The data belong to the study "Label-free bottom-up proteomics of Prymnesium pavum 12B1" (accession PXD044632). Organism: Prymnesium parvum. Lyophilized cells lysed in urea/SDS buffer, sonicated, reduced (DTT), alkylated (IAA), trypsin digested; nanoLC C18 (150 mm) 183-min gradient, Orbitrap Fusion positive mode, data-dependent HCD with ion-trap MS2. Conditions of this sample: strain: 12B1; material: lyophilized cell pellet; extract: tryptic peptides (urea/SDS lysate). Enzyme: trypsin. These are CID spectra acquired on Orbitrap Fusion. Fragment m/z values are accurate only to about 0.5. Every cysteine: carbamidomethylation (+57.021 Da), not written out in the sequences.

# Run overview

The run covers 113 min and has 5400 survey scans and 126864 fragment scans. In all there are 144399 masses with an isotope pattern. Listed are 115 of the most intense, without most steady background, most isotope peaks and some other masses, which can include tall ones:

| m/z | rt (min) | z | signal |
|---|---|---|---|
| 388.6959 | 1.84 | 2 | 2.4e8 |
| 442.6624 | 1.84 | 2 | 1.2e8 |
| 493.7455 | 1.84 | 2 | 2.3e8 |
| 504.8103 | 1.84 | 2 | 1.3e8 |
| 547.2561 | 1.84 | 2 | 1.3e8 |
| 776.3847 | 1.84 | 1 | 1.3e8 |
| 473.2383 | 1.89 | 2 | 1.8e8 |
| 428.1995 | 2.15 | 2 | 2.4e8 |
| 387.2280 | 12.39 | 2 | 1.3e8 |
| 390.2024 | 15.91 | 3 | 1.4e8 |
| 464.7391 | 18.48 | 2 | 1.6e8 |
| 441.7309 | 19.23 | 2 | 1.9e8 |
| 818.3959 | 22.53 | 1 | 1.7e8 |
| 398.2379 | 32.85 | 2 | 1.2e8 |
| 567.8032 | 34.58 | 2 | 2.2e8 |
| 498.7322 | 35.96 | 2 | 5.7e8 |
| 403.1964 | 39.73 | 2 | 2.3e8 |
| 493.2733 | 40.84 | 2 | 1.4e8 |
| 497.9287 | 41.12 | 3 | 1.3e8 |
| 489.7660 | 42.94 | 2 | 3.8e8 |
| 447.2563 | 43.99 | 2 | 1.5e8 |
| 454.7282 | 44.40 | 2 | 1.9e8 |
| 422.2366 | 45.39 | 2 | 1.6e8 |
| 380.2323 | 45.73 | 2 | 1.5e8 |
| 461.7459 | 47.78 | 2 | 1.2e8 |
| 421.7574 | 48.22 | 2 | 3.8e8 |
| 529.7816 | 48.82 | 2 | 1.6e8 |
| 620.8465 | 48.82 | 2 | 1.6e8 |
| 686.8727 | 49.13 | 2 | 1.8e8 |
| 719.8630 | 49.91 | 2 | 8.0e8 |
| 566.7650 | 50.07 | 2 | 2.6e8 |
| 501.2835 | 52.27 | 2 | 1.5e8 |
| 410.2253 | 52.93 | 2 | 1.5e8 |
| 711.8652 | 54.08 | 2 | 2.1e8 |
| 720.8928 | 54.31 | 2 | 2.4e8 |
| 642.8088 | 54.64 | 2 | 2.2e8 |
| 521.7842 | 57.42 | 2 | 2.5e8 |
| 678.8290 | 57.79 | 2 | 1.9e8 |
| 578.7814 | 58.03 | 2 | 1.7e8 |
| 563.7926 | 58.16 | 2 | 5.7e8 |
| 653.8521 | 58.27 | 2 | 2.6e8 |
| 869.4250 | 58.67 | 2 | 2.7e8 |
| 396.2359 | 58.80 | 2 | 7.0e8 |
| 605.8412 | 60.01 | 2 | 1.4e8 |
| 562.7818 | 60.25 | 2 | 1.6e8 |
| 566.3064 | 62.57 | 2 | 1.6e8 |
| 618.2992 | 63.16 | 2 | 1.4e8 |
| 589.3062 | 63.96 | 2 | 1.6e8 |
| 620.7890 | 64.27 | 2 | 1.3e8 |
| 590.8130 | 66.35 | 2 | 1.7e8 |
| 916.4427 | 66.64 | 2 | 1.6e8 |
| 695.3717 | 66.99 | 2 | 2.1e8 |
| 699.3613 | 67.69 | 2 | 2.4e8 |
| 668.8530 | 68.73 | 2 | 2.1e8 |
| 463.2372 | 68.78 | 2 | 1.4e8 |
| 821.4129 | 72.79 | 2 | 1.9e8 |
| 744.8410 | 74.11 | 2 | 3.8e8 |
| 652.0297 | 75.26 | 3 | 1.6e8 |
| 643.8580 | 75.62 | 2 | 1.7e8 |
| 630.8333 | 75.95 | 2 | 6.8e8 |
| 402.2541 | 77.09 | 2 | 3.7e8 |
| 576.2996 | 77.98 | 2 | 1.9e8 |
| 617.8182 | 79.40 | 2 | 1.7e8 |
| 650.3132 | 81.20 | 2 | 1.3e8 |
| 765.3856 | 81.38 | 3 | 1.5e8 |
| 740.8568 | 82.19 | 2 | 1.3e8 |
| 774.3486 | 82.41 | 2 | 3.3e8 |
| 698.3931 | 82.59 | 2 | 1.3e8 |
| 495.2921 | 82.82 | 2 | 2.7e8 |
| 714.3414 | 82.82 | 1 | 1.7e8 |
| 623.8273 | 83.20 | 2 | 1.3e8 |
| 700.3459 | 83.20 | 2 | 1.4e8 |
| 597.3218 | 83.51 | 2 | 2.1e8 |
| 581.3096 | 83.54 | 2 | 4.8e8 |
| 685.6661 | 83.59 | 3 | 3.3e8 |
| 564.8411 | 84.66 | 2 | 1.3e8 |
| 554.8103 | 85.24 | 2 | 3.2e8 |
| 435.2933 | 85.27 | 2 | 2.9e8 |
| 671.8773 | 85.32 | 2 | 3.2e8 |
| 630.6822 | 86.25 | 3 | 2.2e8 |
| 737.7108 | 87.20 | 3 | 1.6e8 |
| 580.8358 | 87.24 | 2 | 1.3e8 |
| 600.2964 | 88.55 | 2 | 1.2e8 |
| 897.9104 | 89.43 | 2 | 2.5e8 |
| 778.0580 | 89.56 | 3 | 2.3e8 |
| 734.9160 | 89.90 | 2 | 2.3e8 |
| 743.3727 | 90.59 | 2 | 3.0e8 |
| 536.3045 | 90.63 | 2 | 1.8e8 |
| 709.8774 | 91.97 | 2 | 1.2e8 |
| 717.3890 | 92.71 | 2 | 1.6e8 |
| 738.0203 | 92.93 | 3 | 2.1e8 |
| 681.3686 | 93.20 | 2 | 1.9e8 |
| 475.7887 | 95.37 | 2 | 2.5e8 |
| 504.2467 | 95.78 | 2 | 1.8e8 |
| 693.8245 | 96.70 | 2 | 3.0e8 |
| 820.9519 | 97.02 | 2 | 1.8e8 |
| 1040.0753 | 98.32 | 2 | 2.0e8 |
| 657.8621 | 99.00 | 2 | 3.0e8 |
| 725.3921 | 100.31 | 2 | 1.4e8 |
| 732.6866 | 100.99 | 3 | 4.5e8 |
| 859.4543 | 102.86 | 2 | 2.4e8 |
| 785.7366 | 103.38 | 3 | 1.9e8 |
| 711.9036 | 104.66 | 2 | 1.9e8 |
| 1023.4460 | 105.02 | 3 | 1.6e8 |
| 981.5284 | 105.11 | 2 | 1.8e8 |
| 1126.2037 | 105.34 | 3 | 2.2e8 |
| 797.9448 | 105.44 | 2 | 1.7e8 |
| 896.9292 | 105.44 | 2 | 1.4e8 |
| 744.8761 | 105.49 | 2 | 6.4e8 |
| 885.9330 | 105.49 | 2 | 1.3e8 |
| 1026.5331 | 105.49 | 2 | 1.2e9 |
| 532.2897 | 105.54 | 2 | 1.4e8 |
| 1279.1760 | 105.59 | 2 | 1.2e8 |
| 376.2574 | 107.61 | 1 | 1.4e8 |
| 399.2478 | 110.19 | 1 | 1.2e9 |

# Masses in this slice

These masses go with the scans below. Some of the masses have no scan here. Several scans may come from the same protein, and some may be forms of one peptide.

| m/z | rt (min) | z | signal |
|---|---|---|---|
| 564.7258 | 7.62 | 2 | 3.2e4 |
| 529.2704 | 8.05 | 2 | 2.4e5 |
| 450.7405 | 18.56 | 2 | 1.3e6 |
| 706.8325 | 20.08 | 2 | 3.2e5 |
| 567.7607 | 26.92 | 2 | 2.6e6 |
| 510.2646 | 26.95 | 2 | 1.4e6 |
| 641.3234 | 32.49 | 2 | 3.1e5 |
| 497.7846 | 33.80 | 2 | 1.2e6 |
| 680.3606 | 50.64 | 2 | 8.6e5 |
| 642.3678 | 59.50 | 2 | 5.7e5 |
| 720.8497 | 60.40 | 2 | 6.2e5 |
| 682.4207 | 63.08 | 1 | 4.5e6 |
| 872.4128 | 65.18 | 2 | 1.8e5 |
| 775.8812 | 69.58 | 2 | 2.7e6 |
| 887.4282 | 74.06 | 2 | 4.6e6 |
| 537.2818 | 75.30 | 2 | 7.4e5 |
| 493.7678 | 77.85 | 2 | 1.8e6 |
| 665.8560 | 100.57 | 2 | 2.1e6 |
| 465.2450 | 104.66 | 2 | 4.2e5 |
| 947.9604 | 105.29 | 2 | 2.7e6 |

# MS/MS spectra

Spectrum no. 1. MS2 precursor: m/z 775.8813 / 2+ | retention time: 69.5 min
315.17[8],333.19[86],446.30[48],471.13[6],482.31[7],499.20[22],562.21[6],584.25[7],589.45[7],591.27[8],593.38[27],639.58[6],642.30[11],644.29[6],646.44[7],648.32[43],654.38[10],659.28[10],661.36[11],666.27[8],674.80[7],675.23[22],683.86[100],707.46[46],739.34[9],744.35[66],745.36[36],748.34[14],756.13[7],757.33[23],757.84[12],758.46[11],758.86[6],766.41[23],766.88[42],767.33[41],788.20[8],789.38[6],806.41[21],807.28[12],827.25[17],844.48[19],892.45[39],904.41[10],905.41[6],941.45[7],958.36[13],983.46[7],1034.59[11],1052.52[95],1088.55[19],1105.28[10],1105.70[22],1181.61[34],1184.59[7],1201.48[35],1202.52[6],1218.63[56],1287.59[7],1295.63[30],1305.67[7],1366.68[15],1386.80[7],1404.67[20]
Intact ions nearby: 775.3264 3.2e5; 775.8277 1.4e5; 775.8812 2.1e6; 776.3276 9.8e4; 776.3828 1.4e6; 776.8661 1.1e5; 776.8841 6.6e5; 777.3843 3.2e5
Peak identities: y12++ at 683.86 | y9 at 1052.52 | y3 at 333.19 | b11 at 1218.63 | y4 at 446.30 | y6 at 707.46 | y11++ at 648.32 | precursor-H2O++ at 766.88 | y8 at 892.45 | y10 at 1181.61 | y11 at 1295.63 | y5 at 593.38 | b5 at 499.20 | b13 at 1404.67 | b10-NH3 at 1088.55 | b8 at 844.48 | y12 at 1366.68 | b9 at 958.36 | y9-H2O at 1034.59 | b6-NH3 at 642.30 | b6 at 659.28 | y3-H2O at 315.17 | y10++ at 591.27 | y12-H2O++ at 674.80 | b9-NH3 at 941.45 | b12 at 1305.67 | b13-H2O at 1386.80 | b5-NH3 at 482.31 | b12-H2O at 1287.59 | a5 at 471.13
Best candidate: AIANECNANFISVK (99%)
Protein: Vesicle-fusing ATPase (AB1Y20_005178, A0AB34J5U5)

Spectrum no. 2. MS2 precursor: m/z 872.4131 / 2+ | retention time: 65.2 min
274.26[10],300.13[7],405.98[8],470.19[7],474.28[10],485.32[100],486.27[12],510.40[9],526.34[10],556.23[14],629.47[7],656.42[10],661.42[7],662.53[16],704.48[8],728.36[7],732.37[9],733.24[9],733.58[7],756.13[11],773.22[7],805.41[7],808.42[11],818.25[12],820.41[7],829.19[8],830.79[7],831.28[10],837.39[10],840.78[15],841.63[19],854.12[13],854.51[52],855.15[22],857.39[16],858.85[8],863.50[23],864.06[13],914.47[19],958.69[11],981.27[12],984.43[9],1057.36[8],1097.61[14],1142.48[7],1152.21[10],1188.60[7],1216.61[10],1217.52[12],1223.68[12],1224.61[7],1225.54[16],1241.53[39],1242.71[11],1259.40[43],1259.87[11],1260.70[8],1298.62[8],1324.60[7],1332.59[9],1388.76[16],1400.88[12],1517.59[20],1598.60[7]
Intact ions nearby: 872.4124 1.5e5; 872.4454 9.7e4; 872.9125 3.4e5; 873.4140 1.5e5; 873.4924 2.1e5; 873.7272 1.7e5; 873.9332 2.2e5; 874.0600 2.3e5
Peak identities: y4 at 485.32 | b12 at 1259.40 | b12-H2O at 1241.53 | precursor-H2O++ at 863.50 | b8 at 857.39 | y5 at 556.23 | y4 M+1 at 486.27 | b12-H2O M+1 at 1242.71 | y11 at 1216.61 | b5-H2O at 510.40 | b7 at 728.36 | b11 at 1188.60
Best candidate: EVLADAEEDESAPLQK (90%)
Protein: UDP-galactose transporter (AB1Y20_005504, A0AB34J7E9)

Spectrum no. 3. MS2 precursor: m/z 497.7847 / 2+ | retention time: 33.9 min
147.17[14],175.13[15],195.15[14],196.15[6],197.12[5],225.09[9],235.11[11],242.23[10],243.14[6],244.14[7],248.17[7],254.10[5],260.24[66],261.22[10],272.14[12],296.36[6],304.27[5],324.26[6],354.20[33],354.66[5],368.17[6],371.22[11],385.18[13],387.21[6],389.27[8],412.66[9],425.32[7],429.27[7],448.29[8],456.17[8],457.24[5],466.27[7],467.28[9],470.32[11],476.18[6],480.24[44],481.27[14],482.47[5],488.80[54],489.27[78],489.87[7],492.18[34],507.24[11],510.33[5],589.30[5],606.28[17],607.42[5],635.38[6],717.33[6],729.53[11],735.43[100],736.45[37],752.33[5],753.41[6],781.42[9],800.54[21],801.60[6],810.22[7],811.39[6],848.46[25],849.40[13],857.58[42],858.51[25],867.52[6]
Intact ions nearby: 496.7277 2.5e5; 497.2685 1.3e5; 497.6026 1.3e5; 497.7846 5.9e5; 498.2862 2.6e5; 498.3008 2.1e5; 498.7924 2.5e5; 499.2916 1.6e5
Peak identities: b7 at 735.43 | y2 at 260.24 | precursor-H2O++ at 488.80 | y8 at 857.58 | b7 M+1 at 736.45 | y8 M+1 at 858.51 | b8 at 848.46 | y7 at 800.54 | b6 at 606.28 | b2 at 195.15 | y1 at 147.17 | b8 M+1 at 849.40 | y6 at 729.53 | y3-H2O at 371.22 | b5 at 507.24 | y4-H2O at 470.32 | y2-H2O at 242.23 | y3 at 389.27 | b3-H2O at 248.17 | y8++ at 429.27 | b7-H2O at 717.33 | y7 M+1 at 801.60 | b6-NH3 at 589.30 | b6 M+1 at 607.42
Best candidate: HGAQLVELK (99%)
Protein: Vesicle-fusing ATPase (AB1Y20_005178, A0AB34J5U5)

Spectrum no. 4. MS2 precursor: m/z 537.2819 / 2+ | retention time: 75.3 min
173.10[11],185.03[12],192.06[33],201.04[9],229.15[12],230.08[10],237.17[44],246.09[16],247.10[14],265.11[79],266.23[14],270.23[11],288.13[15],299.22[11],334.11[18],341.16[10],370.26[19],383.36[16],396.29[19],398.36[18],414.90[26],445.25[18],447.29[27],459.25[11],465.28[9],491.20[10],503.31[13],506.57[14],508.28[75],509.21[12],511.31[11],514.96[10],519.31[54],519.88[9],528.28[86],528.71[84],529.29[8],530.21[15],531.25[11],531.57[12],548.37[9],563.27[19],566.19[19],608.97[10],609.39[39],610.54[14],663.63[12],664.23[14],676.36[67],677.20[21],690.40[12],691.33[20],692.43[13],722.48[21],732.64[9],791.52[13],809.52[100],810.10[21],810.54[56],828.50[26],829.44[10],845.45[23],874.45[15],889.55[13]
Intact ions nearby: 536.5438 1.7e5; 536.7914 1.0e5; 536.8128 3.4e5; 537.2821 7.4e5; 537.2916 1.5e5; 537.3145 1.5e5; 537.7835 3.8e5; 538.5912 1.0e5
Peak identities: y7 at 809.52 | precursor-H2O++ at 528.28 | b2 at 265.11 | y4 at 508.28 | a2 at 237.17 | y5 at 609.39 | b4-H2O at 447.29 | y6 at 722.48 | b3-H2O at 334.11 | y2 at 288.13 | y5 M+1 at 610.54 | y4 M+1 at 509.21 | y2-H2O at 270.23 | b5-H2O at 548.37 | b4 at 465.28
Best candidate: YTSLTGYLR (99%)
Protein: PH domain-containing protein (AB1Y20_015106, A0AB34JZF2)

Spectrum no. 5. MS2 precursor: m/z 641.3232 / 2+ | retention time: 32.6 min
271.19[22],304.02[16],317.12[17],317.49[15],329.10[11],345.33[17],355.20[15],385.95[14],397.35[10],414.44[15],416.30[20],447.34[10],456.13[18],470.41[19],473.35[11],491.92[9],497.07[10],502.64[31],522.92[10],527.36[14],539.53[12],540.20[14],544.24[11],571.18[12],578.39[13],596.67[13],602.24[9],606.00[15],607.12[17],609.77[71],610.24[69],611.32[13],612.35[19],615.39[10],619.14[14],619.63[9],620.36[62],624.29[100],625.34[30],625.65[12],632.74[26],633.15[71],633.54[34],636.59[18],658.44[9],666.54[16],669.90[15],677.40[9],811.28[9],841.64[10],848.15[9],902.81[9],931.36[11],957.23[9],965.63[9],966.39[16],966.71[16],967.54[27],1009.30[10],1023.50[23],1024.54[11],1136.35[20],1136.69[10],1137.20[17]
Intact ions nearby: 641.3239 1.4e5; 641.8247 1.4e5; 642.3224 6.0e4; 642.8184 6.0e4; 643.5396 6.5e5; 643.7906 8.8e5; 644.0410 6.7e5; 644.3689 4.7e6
Peak identities: no ion series assigned
Best candidate: not identified

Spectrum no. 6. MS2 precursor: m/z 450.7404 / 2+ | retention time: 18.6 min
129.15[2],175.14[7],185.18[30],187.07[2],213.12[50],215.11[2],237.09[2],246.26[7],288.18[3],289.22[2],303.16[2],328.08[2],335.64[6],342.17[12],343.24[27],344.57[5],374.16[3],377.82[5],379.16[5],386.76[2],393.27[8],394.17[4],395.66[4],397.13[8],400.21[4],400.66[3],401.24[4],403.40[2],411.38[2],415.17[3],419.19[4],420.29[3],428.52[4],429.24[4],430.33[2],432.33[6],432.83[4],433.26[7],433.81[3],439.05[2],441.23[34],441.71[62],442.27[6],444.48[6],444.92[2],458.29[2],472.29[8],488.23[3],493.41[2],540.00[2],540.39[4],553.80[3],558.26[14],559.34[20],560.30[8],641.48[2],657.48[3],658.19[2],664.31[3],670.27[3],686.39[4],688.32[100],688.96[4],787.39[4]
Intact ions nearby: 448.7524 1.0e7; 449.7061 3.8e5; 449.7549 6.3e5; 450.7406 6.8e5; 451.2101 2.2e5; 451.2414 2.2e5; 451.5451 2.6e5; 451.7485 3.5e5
Peak identities: y6 at 688.32 | precursor-H2O++ at 441.71 | b2 at 213.12 | a2 at 185.18 | y3 at 343.24 | y5 at 559.34 | b5 at 558.26 | b3 at 342.17 | y5 M+1 at 560.30 | y4 at 472.29 | y2 at 246.26 | y1 at 175.14 | y7 at 787.39 | b4 at 429.24 | a4 at 401.24 | y6-H2O at 670.27
Best candidate: IVESEPAR (99%)
Protein: Vesicle-fusing ATPase (AB1Y20_005178, A0AB34J5U5)

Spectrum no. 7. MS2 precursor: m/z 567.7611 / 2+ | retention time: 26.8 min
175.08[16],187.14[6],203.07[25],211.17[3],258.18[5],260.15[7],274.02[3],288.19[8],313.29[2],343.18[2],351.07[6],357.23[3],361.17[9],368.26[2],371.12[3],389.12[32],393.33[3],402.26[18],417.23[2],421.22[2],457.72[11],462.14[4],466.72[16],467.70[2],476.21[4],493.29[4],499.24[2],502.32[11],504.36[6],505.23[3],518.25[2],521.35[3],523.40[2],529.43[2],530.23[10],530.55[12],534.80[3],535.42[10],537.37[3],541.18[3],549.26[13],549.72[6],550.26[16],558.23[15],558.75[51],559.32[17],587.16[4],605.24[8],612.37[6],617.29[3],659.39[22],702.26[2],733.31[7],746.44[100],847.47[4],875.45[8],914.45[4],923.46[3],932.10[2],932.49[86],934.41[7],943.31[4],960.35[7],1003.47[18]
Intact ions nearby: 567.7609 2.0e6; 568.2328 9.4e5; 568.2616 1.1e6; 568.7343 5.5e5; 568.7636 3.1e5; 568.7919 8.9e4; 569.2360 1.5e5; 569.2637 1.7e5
Peak identities: y6 at 746.44 | y8 at 932.49 | precursor-H2O++ at 558.75 | b4 at 389.12 | b2 at 203.07 | y5 at 659.39 | y3 at 402.26 | y9 at 1003.47 | a2 or y1 at 175.08 | y8++ at 466.72 | y9++ at 502.32 | y8-H2O++ at 457.72 | y4 at 530.23 | a4 at 361.17 | y2 at 288.19 | b6 at 605.24 | y7 at 875.45 | b3 at 260.15 | b9 at 960.35 | b7 at 733.31 | b6-H2O at 587.16 | b8 at 847.47 | b9-NH3 at 943.31 | b5 at 476.21 | y8-H2O at 914.45 | b4-H2O at 371.12
Best candidate: MAGESEQNLR (99%)
Protein: Vesicle-fusing ATPase (AB1Y20_005178, A0AB34J5U5)

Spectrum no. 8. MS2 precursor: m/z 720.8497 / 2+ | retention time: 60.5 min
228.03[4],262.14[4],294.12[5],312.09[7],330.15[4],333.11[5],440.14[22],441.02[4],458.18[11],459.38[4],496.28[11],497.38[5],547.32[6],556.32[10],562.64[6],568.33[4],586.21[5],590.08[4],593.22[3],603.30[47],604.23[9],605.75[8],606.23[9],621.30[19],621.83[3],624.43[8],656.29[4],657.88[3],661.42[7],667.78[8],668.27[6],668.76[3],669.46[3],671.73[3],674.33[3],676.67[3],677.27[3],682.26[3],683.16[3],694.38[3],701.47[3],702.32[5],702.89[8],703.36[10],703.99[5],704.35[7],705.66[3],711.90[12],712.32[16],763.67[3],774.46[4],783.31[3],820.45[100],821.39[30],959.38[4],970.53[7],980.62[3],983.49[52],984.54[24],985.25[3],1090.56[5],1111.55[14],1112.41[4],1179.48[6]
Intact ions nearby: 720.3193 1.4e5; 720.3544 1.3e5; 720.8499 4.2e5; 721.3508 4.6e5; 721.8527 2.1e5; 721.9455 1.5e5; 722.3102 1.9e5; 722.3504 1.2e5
Peak identities: y7 at 820.45 | y8 at 983.49 | b5-H2O at 603.30 | y7 M+1 at 821.39 | y8 M+1 at 984.54 | b4-H2O at 440.14 | b5 at 621.30 | y9 at 1111.55 | precursor-H2O++ at 711.90 | b4 at 458.18 | y4 at 496.28 | y9++ at 556.32 | y10++ at 605.75 | y5 at 624.43 | b3-H2O at 312.09 | b10 at 1179.48 | y3 at 333.11 | b9-H2O at 1090.56 | y2 at 262.14 | b3 at 330.15 | y9 M+1 at 1112.41 | b4-H2O M+1 at 441.02 | a5 at 593.22
Best candidate: ETVQYPVQYADK (99%)
Protein: Vesicle-fusing ATPase (AB1Y20_005178, A0AB34J5U5)

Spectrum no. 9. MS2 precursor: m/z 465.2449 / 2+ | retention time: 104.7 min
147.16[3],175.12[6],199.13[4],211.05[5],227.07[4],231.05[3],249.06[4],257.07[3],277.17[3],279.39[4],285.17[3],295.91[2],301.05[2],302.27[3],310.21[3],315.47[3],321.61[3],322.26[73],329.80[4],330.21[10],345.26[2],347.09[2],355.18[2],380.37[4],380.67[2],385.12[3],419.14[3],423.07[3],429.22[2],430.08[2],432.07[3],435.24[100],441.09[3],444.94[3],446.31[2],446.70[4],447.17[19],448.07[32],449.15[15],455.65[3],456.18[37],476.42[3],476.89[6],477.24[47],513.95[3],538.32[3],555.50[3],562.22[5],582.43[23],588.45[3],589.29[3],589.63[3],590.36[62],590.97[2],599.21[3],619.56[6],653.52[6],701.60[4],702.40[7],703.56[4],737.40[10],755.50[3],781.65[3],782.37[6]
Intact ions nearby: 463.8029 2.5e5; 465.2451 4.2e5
Peak identities: y3 at 435.24 | y2 at 322.26 | b5-H2O at 590.36 | b4-H2O at 477.24 | precursor-H2O++ at 456.18 | y4 at 582.43 | b6-H2O at 737.40 | b3-H2O at 330.21 | y1 at 175.12 | y5 at 653.52 | b6 at 755.50 | b2 at 277.17
Best candidate: EFAFLFR (98%)
Protein: PH domain-containing protein (AB1Y20_015106, A0AB34JZF2)

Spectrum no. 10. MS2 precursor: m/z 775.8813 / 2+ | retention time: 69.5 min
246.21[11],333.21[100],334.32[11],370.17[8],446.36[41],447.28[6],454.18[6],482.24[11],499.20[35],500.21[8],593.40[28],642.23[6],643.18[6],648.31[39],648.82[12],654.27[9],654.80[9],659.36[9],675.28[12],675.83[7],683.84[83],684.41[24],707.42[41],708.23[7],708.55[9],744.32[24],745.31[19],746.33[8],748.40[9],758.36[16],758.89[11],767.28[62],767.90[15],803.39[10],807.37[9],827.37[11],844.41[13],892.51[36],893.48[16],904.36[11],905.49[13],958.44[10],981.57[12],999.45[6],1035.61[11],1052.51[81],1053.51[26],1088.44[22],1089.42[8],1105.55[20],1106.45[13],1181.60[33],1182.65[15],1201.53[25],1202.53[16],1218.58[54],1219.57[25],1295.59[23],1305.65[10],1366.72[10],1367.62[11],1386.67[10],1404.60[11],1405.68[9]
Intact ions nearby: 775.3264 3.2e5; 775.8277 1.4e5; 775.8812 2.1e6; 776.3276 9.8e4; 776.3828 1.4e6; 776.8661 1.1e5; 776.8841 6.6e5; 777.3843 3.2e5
The same precursor as scan 1 and at about the same time. Recurring here: that scan's y6, y8, y9, y10, y11, y11++, y12 and y12++.
Peak identities: y3 at 333.21 | y12++ at 683.84 | y9 at 1052.51 | precursor-H2O++ at 767.28 | b11 at 1218.58 | y6 at 707.42 | y4 at 446.36 | y11++ at 648.31 | y8 at 892.51 | b5 at 499.20 | y10 at 1181.60 | y5 at 593.40 | y9 M+1 at 1053.51 | b11 M+1 at 1219.57 | b11-NH3 at 1201.53 | y11 at 1295.59 | b10-NH3 at 1088.44 | b10 at 1105.55 | b11-NH3 M+1 at 1202.53 | y8 M+1 at 893.48 | y10 M+1 at 1182.65 | b10 M+1 at 1106.45 | b8 at 844.41 | b13 at 1404.60 | y2 at 246.21 | b8-NH3 at 827.37 | b5-NH3 at 482.24 | b13-H2O at 1386.67 | b9 at 958.44 | y12 at 1366.72 | b12 at 1305.65 | b6 at 659.36 | b13 M+1 at 1405.68 | b5 M+1 at 500.21 | b4 at 370.17 | b10-NH3 M+1 at 1089.42 | y6 M+1 at 708.23 | b6-NH3 at 642.23 | y4 M+1 at 447.28
Best candidate: AIANECNANFISVK (99%)
Protein: Vesicle-fusing ATPase (AB1Y20_005178, A0AB34J5U5)

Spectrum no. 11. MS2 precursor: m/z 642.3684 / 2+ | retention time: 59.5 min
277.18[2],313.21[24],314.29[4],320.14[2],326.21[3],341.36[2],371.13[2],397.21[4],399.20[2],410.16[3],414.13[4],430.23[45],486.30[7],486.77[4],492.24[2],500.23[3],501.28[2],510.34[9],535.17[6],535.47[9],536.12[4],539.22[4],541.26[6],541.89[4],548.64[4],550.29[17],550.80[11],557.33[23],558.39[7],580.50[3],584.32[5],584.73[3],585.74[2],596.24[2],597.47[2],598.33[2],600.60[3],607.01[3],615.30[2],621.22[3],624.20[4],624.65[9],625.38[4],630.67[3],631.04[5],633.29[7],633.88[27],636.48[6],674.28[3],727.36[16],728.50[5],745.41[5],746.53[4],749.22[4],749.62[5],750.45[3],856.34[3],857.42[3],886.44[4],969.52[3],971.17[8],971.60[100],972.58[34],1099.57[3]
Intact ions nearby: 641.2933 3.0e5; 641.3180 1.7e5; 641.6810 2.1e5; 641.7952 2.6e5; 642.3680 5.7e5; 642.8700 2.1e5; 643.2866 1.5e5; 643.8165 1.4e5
Peak identities: y9 at 971.60 | y9 M+1 at 972.58 | b3 at 313.21 | y10++ at 550.29 | y5 at 535.47 | b6 at 636.48 | b7 at 749.62 | y7 at 745.41 | b5 at 539.22 | b4 at 410.16 | y10 at 1099.57 | b7 M+1 at 750.45 | y3 at 341.36
Best candidate: ALQPEPLPPPPK (99%)
Protein: Uncharacterized protein (AB1Y20_023543, A0AB34JF24)

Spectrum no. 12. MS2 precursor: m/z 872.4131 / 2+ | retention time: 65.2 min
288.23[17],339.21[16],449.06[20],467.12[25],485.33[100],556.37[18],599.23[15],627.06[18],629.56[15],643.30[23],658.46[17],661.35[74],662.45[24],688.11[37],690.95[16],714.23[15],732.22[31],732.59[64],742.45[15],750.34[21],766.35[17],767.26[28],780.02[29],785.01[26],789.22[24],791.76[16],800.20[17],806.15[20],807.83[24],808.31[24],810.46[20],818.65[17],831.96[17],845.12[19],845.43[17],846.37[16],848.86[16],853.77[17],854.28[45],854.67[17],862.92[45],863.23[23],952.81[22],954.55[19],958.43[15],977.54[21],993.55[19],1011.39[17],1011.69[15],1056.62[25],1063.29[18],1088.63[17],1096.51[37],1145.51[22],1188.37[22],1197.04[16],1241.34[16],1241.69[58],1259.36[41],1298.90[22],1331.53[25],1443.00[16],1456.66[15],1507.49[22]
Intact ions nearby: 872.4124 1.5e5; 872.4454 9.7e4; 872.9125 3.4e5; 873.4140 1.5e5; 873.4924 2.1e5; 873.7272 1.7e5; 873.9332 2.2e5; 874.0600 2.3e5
The same precursor as scan 2 and at about the same time. Shared peaks include scan 2's b11, b12, y4 and y5.
Peak identities: y4 at 485.33 | precursor-H2O++ at 862.92 | b12 at 1259.36 | y12 at 1331.53 | y15++ at 807.83 | y6 at 643.30 | b11 at 1188.37 | y10 at 1145.51 | y5 at 556.37 | b6 at 599.23
Best candidate: EVLADAEEDESAPLQK (90%)
Protein: UDP-galactose transporter (AB1Y20_005504, A0AB34J7E9)

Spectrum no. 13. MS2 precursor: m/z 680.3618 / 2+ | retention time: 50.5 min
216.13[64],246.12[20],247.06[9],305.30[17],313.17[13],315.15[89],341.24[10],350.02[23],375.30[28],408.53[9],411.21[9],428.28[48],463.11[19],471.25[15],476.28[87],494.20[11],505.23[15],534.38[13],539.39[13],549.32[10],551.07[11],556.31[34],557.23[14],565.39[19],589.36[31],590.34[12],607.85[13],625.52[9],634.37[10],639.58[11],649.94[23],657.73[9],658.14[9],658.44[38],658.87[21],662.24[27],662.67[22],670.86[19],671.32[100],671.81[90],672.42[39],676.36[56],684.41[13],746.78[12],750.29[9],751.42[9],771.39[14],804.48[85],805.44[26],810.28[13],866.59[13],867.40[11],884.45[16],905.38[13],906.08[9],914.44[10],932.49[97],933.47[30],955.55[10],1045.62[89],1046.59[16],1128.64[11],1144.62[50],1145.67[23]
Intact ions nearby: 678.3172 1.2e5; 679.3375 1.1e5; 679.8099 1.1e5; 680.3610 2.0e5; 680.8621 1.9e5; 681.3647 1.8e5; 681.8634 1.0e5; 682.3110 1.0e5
Peak identities: precursor-H2O++ at 671.32 | y8 at 932.49 | b3 at 315.15 | y9 at 1045.62 | y4 at 476.28 | y7 at 804.48 | b2 at 216.13 | y6 at 676.36 | y10 at 1144.62 | b4 at 428.28 | b5 at 556.31 | y5 at 589.36 | y8 M+1 at 933.47 | y3 at 375.30 | y7 M+1 at 805.44 | y10 M+1 at 1145.67 | y2 at 246.12 | b8 at 884.45 | y9 M+1 at 1046.59 | b5 M+1 at 557.23 | b7 at 771.39 | b6 at 684.41 | b5-NH3 at 539.39 | b8-H2O at 866.59 | y5 M+1 at 590.34 | b4-NH3 at 411.21
Best candidate: SQVIQQSITEAR (99%)
Protein: PH domain-containing protein (AB1Y20_015106, A0AB34JZF2)

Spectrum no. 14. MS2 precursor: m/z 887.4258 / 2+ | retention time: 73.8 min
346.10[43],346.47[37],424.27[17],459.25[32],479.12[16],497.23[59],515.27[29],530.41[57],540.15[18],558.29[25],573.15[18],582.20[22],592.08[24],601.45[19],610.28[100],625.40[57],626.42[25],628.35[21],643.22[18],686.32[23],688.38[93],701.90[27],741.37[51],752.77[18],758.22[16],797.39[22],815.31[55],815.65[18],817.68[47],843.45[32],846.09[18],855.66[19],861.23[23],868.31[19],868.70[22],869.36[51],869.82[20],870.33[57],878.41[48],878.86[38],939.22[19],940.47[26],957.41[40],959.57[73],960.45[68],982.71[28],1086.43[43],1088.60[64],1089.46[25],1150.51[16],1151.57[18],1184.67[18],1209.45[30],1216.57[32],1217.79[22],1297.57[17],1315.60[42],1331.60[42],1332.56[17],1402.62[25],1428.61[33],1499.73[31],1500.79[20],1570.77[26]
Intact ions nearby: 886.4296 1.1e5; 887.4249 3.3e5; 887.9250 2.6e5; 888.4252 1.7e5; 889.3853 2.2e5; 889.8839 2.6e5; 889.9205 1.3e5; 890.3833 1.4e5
Peak identities: y8 at 688.38 | y11 at 959.57 | y12 at 1088.60 | y6 at 530.41 | b7 at 815.31 | b8-NH3 at 869.36 | precursor-H2O++ at 878.41 | b10 at 1086.43 | y4 at 346.10 | b13 at 1315.60 | y14 at 1331.60 | b9 at 957.41 | b14 at 1428.61 | y5 at 459.25 | y13 at 1216.57 | b15 at 1499.73 | y15++ at 701.90 | b16 at 1570.77 | b9-NH3 at 940.47 | y12 M+1 at 1089.46 | y15 at 1402.62 | b5 at 558.29 | b6 at 686.32 | b7-H2O at 797.39 | b15 M+1 at 1500.79 | b8-H2O at 868.31 | y7 at 601.45 | b5-H2O at 540.15 | b13-H2O at 1297.57 | y14 M+1 at 1332.56
Best candidate: EEIADQEAAESAAIAAGK (99%)
Protein: Vesicle-fusing ATPase (AB1Y20_005178, A0AB34J5U5)

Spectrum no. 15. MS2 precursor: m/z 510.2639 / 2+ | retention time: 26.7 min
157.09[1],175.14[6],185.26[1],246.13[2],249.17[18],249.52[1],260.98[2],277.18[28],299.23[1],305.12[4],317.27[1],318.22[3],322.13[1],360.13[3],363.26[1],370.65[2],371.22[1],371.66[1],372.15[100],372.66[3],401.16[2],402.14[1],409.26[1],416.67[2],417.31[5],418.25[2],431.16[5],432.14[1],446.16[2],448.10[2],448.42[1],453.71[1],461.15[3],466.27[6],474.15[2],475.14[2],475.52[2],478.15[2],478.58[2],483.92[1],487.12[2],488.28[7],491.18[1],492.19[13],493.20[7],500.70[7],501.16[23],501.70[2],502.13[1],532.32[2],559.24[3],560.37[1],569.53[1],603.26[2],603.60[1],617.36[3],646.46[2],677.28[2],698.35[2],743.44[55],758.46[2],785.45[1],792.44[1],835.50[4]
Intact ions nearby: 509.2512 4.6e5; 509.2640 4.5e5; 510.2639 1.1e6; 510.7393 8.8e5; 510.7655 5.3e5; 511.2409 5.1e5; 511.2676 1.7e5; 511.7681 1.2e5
Peak identities: y8++ at 372.15 | y8 at 743.44 | b2 at 277.18 | precursor-H2O++ at 501.16 | a2 at 249.17 | y5 at 488.28 | y1 at 175.14 | y4 at 417.31 | y3 at 360.13 | b4 at 461.15 | y6 at 559.24 | b6 at 603.26 | b5 at 532.32 | y7 at 646.46 | y6 M+1 at 560.37
Best candidate: IYPSAAGNAR (99%)
Protein: PH domain-containing protein (AB1Y20_015106, A0AB34JZF2)

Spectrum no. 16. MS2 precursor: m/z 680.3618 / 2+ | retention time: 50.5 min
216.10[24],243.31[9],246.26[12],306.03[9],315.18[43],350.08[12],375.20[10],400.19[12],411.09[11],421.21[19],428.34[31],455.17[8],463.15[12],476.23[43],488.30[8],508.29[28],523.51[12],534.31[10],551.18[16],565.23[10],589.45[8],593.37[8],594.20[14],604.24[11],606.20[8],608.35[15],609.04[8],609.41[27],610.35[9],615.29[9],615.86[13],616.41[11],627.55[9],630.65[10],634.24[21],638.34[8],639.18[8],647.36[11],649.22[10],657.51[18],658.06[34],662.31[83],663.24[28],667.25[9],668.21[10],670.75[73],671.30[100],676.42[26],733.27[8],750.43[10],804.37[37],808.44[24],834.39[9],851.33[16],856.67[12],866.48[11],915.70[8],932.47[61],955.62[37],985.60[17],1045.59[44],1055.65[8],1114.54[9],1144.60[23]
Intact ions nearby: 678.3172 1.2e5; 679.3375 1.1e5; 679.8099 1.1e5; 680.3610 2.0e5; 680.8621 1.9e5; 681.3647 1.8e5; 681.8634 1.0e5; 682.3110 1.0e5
Same precursor as scan 13 and at about the same time. Shared peaks include scan 13's y3, y4, y5, y6, y7, y8, y9 and y10.
Peak identities: precursor-H2O++ at 671.30 | y8 at 932.47 | y9 at 1045.59 | b3 at 315.18 | y4 at 476.23 | y7 at 804.37 | b4 at 428.34 | y6 at 676.42 | b2 at 216.10 | y10 at 1144.60 | b9 at 985.60 | a4 at 400.19 | y2 at 246.26 | y9++ at 523.51 | b8-H2O at 866.48 | y3 at 375.20 | b10 at 1114.54 | y5 at 589.45
Best candidate: SQVIQQSITEAR (99%)
Protein: PH domain-containing protein (AB1Y20_015106, A0AB34JZF2)

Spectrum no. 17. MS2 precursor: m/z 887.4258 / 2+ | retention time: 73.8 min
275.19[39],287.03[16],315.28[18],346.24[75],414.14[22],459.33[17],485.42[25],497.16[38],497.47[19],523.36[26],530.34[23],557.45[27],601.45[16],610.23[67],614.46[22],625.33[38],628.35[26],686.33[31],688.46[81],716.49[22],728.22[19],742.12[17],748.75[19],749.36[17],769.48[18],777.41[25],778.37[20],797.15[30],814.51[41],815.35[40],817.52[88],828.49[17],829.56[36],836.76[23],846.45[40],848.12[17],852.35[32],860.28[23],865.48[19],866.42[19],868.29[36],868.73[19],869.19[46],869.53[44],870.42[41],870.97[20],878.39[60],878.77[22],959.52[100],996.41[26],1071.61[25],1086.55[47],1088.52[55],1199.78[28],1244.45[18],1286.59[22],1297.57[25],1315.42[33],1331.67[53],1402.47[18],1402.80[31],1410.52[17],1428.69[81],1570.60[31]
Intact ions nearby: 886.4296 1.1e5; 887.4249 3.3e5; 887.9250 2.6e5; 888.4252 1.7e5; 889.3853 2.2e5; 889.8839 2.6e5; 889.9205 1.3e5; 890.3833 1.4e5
The same precursor as scan 14 and at about the same time. Recurring here: scan 14's y5, y6, y7, y8, y11, y12, y14 and y15.
Peak identities: y11 at 959.52 | y9 at 817.52 | b14 at 1428.69 | y8 at 688.46 | y4 at 346.24 | precursor-H2O++ at 878.39 | y12 at 1088.52 | y14 at 1331.67 | b10 at 1086.55 | y3 at 275.19 | y15 at 1402.80 | b6 at 686.33 | b13-H2O at 1297.57 | y12-NH3 at 1071.61 | y6 at 530.34 | b12 at 1244.45 | y16-H2O++ at 749.36 | y5 at 459.33 | y7 at 601.45
Best candidate: EEIADQEAAESAAIAAGK (99%)
Protein: Vesicle-fusing ATPase (AB1Y20_005178, A0AB34J5U5)

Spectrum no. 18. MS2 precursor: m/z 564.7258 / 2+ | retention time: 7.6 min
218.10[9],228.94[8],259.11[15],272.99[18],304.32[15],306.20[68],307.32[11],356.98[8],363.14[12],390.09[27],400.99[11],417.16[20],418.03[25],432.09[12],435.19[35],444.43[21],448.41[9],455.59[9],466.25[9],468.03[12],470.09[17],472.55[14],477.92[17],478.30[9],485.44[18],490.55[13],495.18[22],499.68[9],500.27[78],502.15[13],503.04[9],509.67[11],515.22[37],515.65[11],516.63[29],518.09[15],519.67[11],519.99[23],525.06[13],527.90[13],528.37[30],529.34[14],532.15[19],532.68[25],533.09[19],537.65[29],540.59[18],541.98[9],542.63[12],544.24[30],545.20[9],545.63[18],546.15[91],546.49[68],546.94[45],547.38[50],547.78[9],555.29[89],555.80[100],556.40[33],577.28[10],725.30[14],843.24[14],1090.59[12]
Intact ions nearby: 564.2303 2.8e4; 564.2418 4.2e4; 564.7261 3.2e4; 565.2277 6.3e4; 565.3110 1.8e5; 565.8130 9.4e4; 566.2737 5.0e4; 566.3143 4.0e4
Peak identities: no ion series assigned
Best candidate: no reliable match

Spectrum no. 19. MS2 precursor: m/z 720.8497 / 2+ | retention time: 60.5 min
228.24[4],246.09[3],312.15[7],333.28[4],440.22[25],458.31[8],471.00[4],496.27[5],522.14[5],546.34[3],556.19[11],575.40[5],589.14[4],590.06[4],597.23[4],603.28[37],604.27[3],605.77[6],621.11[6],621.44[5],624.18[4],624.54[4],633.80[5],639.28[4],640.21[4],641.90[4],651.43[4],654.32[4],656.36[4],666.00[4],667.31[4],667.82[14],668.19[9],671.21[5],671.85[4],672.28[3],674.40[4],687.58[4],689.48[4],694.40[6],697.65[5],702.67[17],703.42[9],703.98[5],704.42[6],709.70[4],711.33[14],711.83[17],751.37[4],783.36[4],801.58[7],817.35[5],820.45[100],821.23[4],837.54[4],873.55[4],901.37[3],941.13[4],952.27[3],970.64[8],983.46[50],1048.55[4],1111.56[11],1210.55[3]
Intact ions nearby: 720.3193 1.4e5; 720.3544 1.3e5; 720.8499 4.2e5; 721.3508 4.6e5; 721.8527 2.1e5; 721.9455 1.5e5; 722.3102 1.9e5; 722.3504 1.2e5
Same precursor as scan 8 and at about the same time. The peaks in common include that scan's b5, y3, y4, y5, y7, y8, y9 and y9++.
Peak identities: y7 at 820.45 | y8 at 983.46 | b5-H2O at 603.28 | b4-H2O at 440.22 | precursor-H2O++ at 711.83 | y9 at 1111.56 | y9++ at 556.19 | b4 at 458.31 | b3-H2O at 312.15 | b7 at 817.35 | y4 at 496.27 | b5 at 621.44 | y3 at 333.28 | y5 at 624.18 | y11++ at 656.36 | y10 at 1210.55
Best candidate: ETVQYPVQYADK (99%)
Protein: Vesicle-fusing ATPase (AB1Y20_005178, A0AB34J5U5)

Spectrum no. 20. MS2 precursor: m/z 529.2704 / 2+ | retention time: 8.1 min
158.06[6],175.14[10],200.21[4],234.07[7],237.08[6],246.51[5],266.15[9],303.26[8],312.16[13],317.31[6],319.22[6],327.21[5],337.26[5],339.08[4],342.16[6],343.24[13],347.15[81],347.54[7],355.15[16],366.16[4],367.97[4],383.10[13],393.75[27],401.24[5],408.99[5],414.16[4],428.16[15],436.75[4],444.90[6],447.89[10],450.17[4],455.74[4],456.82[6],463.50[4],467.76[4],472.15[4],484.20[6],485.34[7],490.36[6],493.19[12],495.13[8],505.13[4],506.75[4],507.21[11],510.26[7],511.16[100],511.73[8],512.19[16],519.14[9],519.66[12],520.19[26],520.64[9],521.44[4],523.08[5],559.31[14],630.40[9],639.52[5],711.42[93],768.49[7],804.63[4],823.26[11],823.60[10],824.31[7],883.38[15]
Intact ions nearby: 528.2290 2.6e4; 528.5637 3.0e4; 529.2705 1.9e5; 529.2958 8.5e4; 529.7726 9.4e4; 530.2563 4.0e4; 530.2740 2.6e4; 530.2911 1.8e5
Peak identities: b7 at 711.42 | y3 at 347.15 | y7++ at 393.75 | precursor-H2O++ at 520.19 | b9 at 883.38 | b4 at 428.16 | y5 at 559.31 | y1 at 175.14 | y6 at 630.40 | y7-H2O at 768.49 | y1-NH3 at 158.06
Best candidate: VGDRAPDTAR (99%)
Protein: Uncharacterized protein (AB1Y20_013620, A0AB34IJ36)

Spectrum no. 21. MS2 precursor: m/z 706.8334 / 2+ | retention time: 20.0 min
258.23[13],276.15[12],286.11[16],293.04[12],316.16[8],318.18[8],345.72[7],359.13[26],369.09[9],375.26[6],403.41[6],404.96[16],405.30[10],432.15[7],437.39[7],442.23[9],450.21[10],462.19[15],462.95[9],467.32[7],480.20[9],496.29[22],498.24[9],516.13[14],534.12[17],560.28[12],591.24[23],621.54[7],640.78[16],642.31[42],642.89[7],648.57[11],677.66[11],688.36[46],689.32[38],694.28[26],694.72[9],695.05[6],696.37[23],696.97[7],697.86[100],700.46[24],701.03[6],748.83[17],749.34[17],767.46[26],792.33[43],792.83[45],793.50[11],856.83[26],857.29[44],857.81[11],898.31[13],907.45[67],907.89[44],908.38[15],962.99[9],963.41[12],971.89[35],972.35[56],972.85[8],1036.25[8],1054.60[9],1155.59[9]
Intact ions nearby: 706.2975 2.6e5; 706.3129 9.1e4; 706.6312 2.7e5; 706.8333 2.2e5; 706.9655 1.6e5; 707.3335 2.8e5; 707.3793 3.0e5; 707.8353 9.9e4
Peak identities: precursor-H2O++ at 697.86 | y12++ at 642.31 | y7 at 767.46 | y3 at 359.13 | y6 at 696.37 | y4 at 496.29 | y7-H2O at 749.34 | b2 at 258.23 | y11 at 1155.59 | b4-H2O at 442.23 | b10 at 1054.60 | a4 at 432.15 | y7-H2O++ at 375.26
Best candidate: EQDSSVATVHPDK (99%)
Protein: Vesicle-fusing ATPase (AB1Y20_005178, A0AB34J5U5)

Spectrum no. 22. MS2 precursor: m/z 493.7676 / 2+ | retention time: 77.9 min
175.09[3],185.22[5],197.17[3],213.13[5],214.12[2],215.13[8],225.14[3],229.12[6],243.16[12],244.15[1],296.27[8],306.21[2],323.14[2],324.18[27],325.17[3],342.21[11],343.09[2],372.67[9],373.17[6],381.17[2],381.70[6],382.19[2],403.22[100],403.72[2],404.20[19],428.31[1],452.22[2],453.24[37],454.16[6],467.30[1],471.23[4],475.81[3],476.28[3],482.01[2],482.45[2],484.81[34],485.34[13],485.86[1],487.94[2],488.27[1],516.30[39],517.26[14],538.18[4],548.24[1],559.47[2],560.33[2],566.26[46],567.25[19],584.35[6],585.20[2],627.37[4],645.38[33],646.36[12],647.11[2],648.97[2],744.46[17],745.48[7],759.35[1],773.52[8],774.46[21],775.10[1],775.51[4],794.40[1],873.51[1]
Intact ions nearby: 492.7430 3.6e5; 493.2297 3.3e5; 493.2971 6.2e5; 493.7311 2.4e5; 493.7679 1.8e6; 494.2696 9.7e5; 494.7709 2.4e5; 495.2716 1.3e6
Peak identities: y3 at 403.22 | b5-H2O at 566.26 | y4 at 516.30 | b4-H2O at 453.24 | precursor-H2O++ at 484.81 | y5 at 645.38 | b3-H2O at 324.18 | b5-H2O M+1 at 567.25 | y6 at 744.46 | y4 M+1 at 517.26 | y5 M+1 at 646.36 | b2 at 243.16 | b3 at 342.21 | y6++ at 372.67 | a2 at 215.13 | y6 M+1 at 745.48 | b4-H2O M+1 at 454.16 | b5 at 584.35 | b4 at 471.23 | y5-H2O at 627.37 | y1 at 175.09 | b2-H2O at 225.14 | y5++ at 323.14 | b5 M+1 at 585.20 | y2 at 306.21
Best candidate: ELVELPMR (99%)
Protein: Vesicle-fusing ATPase (AB1Y20_005178, A0AB34J5U5)

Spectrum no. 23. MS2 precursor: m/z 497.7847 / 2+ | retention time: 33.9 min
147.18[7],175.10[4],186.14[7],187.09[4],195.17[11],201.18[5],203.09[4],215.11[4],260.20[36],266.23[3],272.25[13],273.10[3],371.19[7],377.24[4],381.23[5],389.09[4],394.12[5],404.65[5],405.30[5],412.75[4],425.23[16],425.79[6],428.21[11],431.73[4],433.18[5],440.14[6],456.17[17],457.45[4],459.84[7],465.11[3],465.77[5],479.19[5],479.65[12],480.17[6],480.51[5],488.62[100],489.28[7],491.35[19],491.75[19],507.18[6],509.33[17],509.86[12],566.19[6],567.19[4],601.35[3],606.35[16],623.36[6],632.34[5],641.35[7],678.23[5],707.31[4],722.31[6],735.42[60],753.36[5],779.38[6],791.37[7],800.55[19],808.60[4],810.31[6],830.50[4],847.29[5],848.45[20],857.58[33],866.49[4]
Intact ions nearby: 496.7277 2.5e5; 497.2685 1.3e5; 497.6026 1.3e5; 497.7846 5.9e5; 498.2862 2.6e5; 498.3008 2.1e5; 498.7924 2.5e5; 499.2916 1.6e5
Same precursor as scan 3 and at about the same time. Shared peaks include scan 3's b2, b6, b7, b8, y1, y2, y7 and y8.
Peak identities: precursor-H2O++ at 488.62 | b7 at 735.42 | y2 at 260.20 | y8 at 857.58 | b8 at 848.45 | y7 at 800.55 | b6 at 606.35 | b2 at 195.17 | y1 at 147.18 | b8-H2O at 830.50 | b4-NH3 at 377.24 | b3 at 266.23
Best candidate: HGAQLVELK (99%)
Protein: Vesicle-fusing ATPase (AB1Y20_005178, A0AB34J5U5)

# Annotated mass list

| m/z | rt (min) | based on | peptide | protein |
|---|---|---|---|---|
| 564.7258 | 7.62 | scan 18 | not assigned | - |
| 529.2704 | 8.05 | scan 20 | VGDRAPDTAR | Uncharacterized protein (A0AB34IJ36) |
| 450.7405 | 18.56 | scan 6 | IVESEPAR | Vesicle-fusing ATPase (A0AB34J5U5) |
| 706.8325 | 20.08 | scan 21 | EQDSSVATVHPDK | Vesicle-fusing ATPase (A0AB34J5U5) |
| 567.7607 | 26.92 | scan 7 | MAGESEQNLR | Vesicle-fusing ATPase (A0AB34J5U5) |
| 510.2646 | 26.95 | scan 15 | IYPSAAGNAR | PH domain-containing protein (A0AB34JZF2) |
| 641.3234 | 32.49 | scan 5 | not assigned | - |
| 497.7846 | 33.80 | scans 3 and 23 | HGAQLVELK | Vesicle-fusing ATPase (A0AB34J5U5) |
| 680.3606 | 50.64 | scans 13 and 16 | SQVIQQSITEAR | PH domain-containing protein (A0AB34JZF2) |
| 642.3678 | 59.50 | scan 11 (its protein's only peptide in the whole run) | ALQPEPLPPPPK | Uncharacterized protein (A0AB34JF24) (rests on one peptide) |
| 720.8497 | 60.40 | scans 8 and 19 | ETVQYPVQYADK | Vesicle-fusing ATPase (A0AB34J5U5) |
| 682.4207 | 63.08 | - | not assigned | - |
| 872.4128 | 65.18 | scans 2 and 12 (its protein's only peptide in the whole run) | EVLADAEEDESAPLQK | UDP-galactose transporter (A0AB34J7E9) (rests on one peptide) |
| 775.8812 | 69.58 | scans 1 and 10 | AIANECNANFISVK | Vesicle-fusing ATPase (A0AB34J5U5) |
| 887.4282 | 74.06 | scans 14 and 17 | EEIADQEAAESAAIAAGK | Vesicle-fusing ATPase (A0AB34J5U5) |
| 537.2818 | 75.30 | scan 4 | YTSLTGYLR | PH domain-containing protein (A0AB34JZF2) |
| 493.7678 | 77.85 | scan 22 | ELVELPMR | Vesicle-fusing ATPase (A0AB34J5U5) |
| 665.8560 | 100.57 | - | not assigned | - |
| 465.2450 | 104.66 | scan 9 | EFAFLFR | PH domain-containing protein (A0AB34JZF2) |
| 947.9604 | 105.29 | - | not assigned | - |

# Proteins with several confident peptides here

- Scans 1, 3, 6, 7, 8, 10, 14, 17, 19, 21, 22 and 23: 8 peptides of Vesicle-fusing ATPase (AB1Y20_005178, A0AB34J5U5). These scans cover residues 116-128, 246-262, 307-314, 367-376, 580-591, 619-632 and 791-808 of its 888 residues.
- Scans 4, 9, 13, 15 and 16: 4 peptides of PH domain-containing protein (AB1Y20_015106, A0AB34JZF2). These scans cover residues 212-220, 413-419, 488-497 and 633-644 of its 745 residues.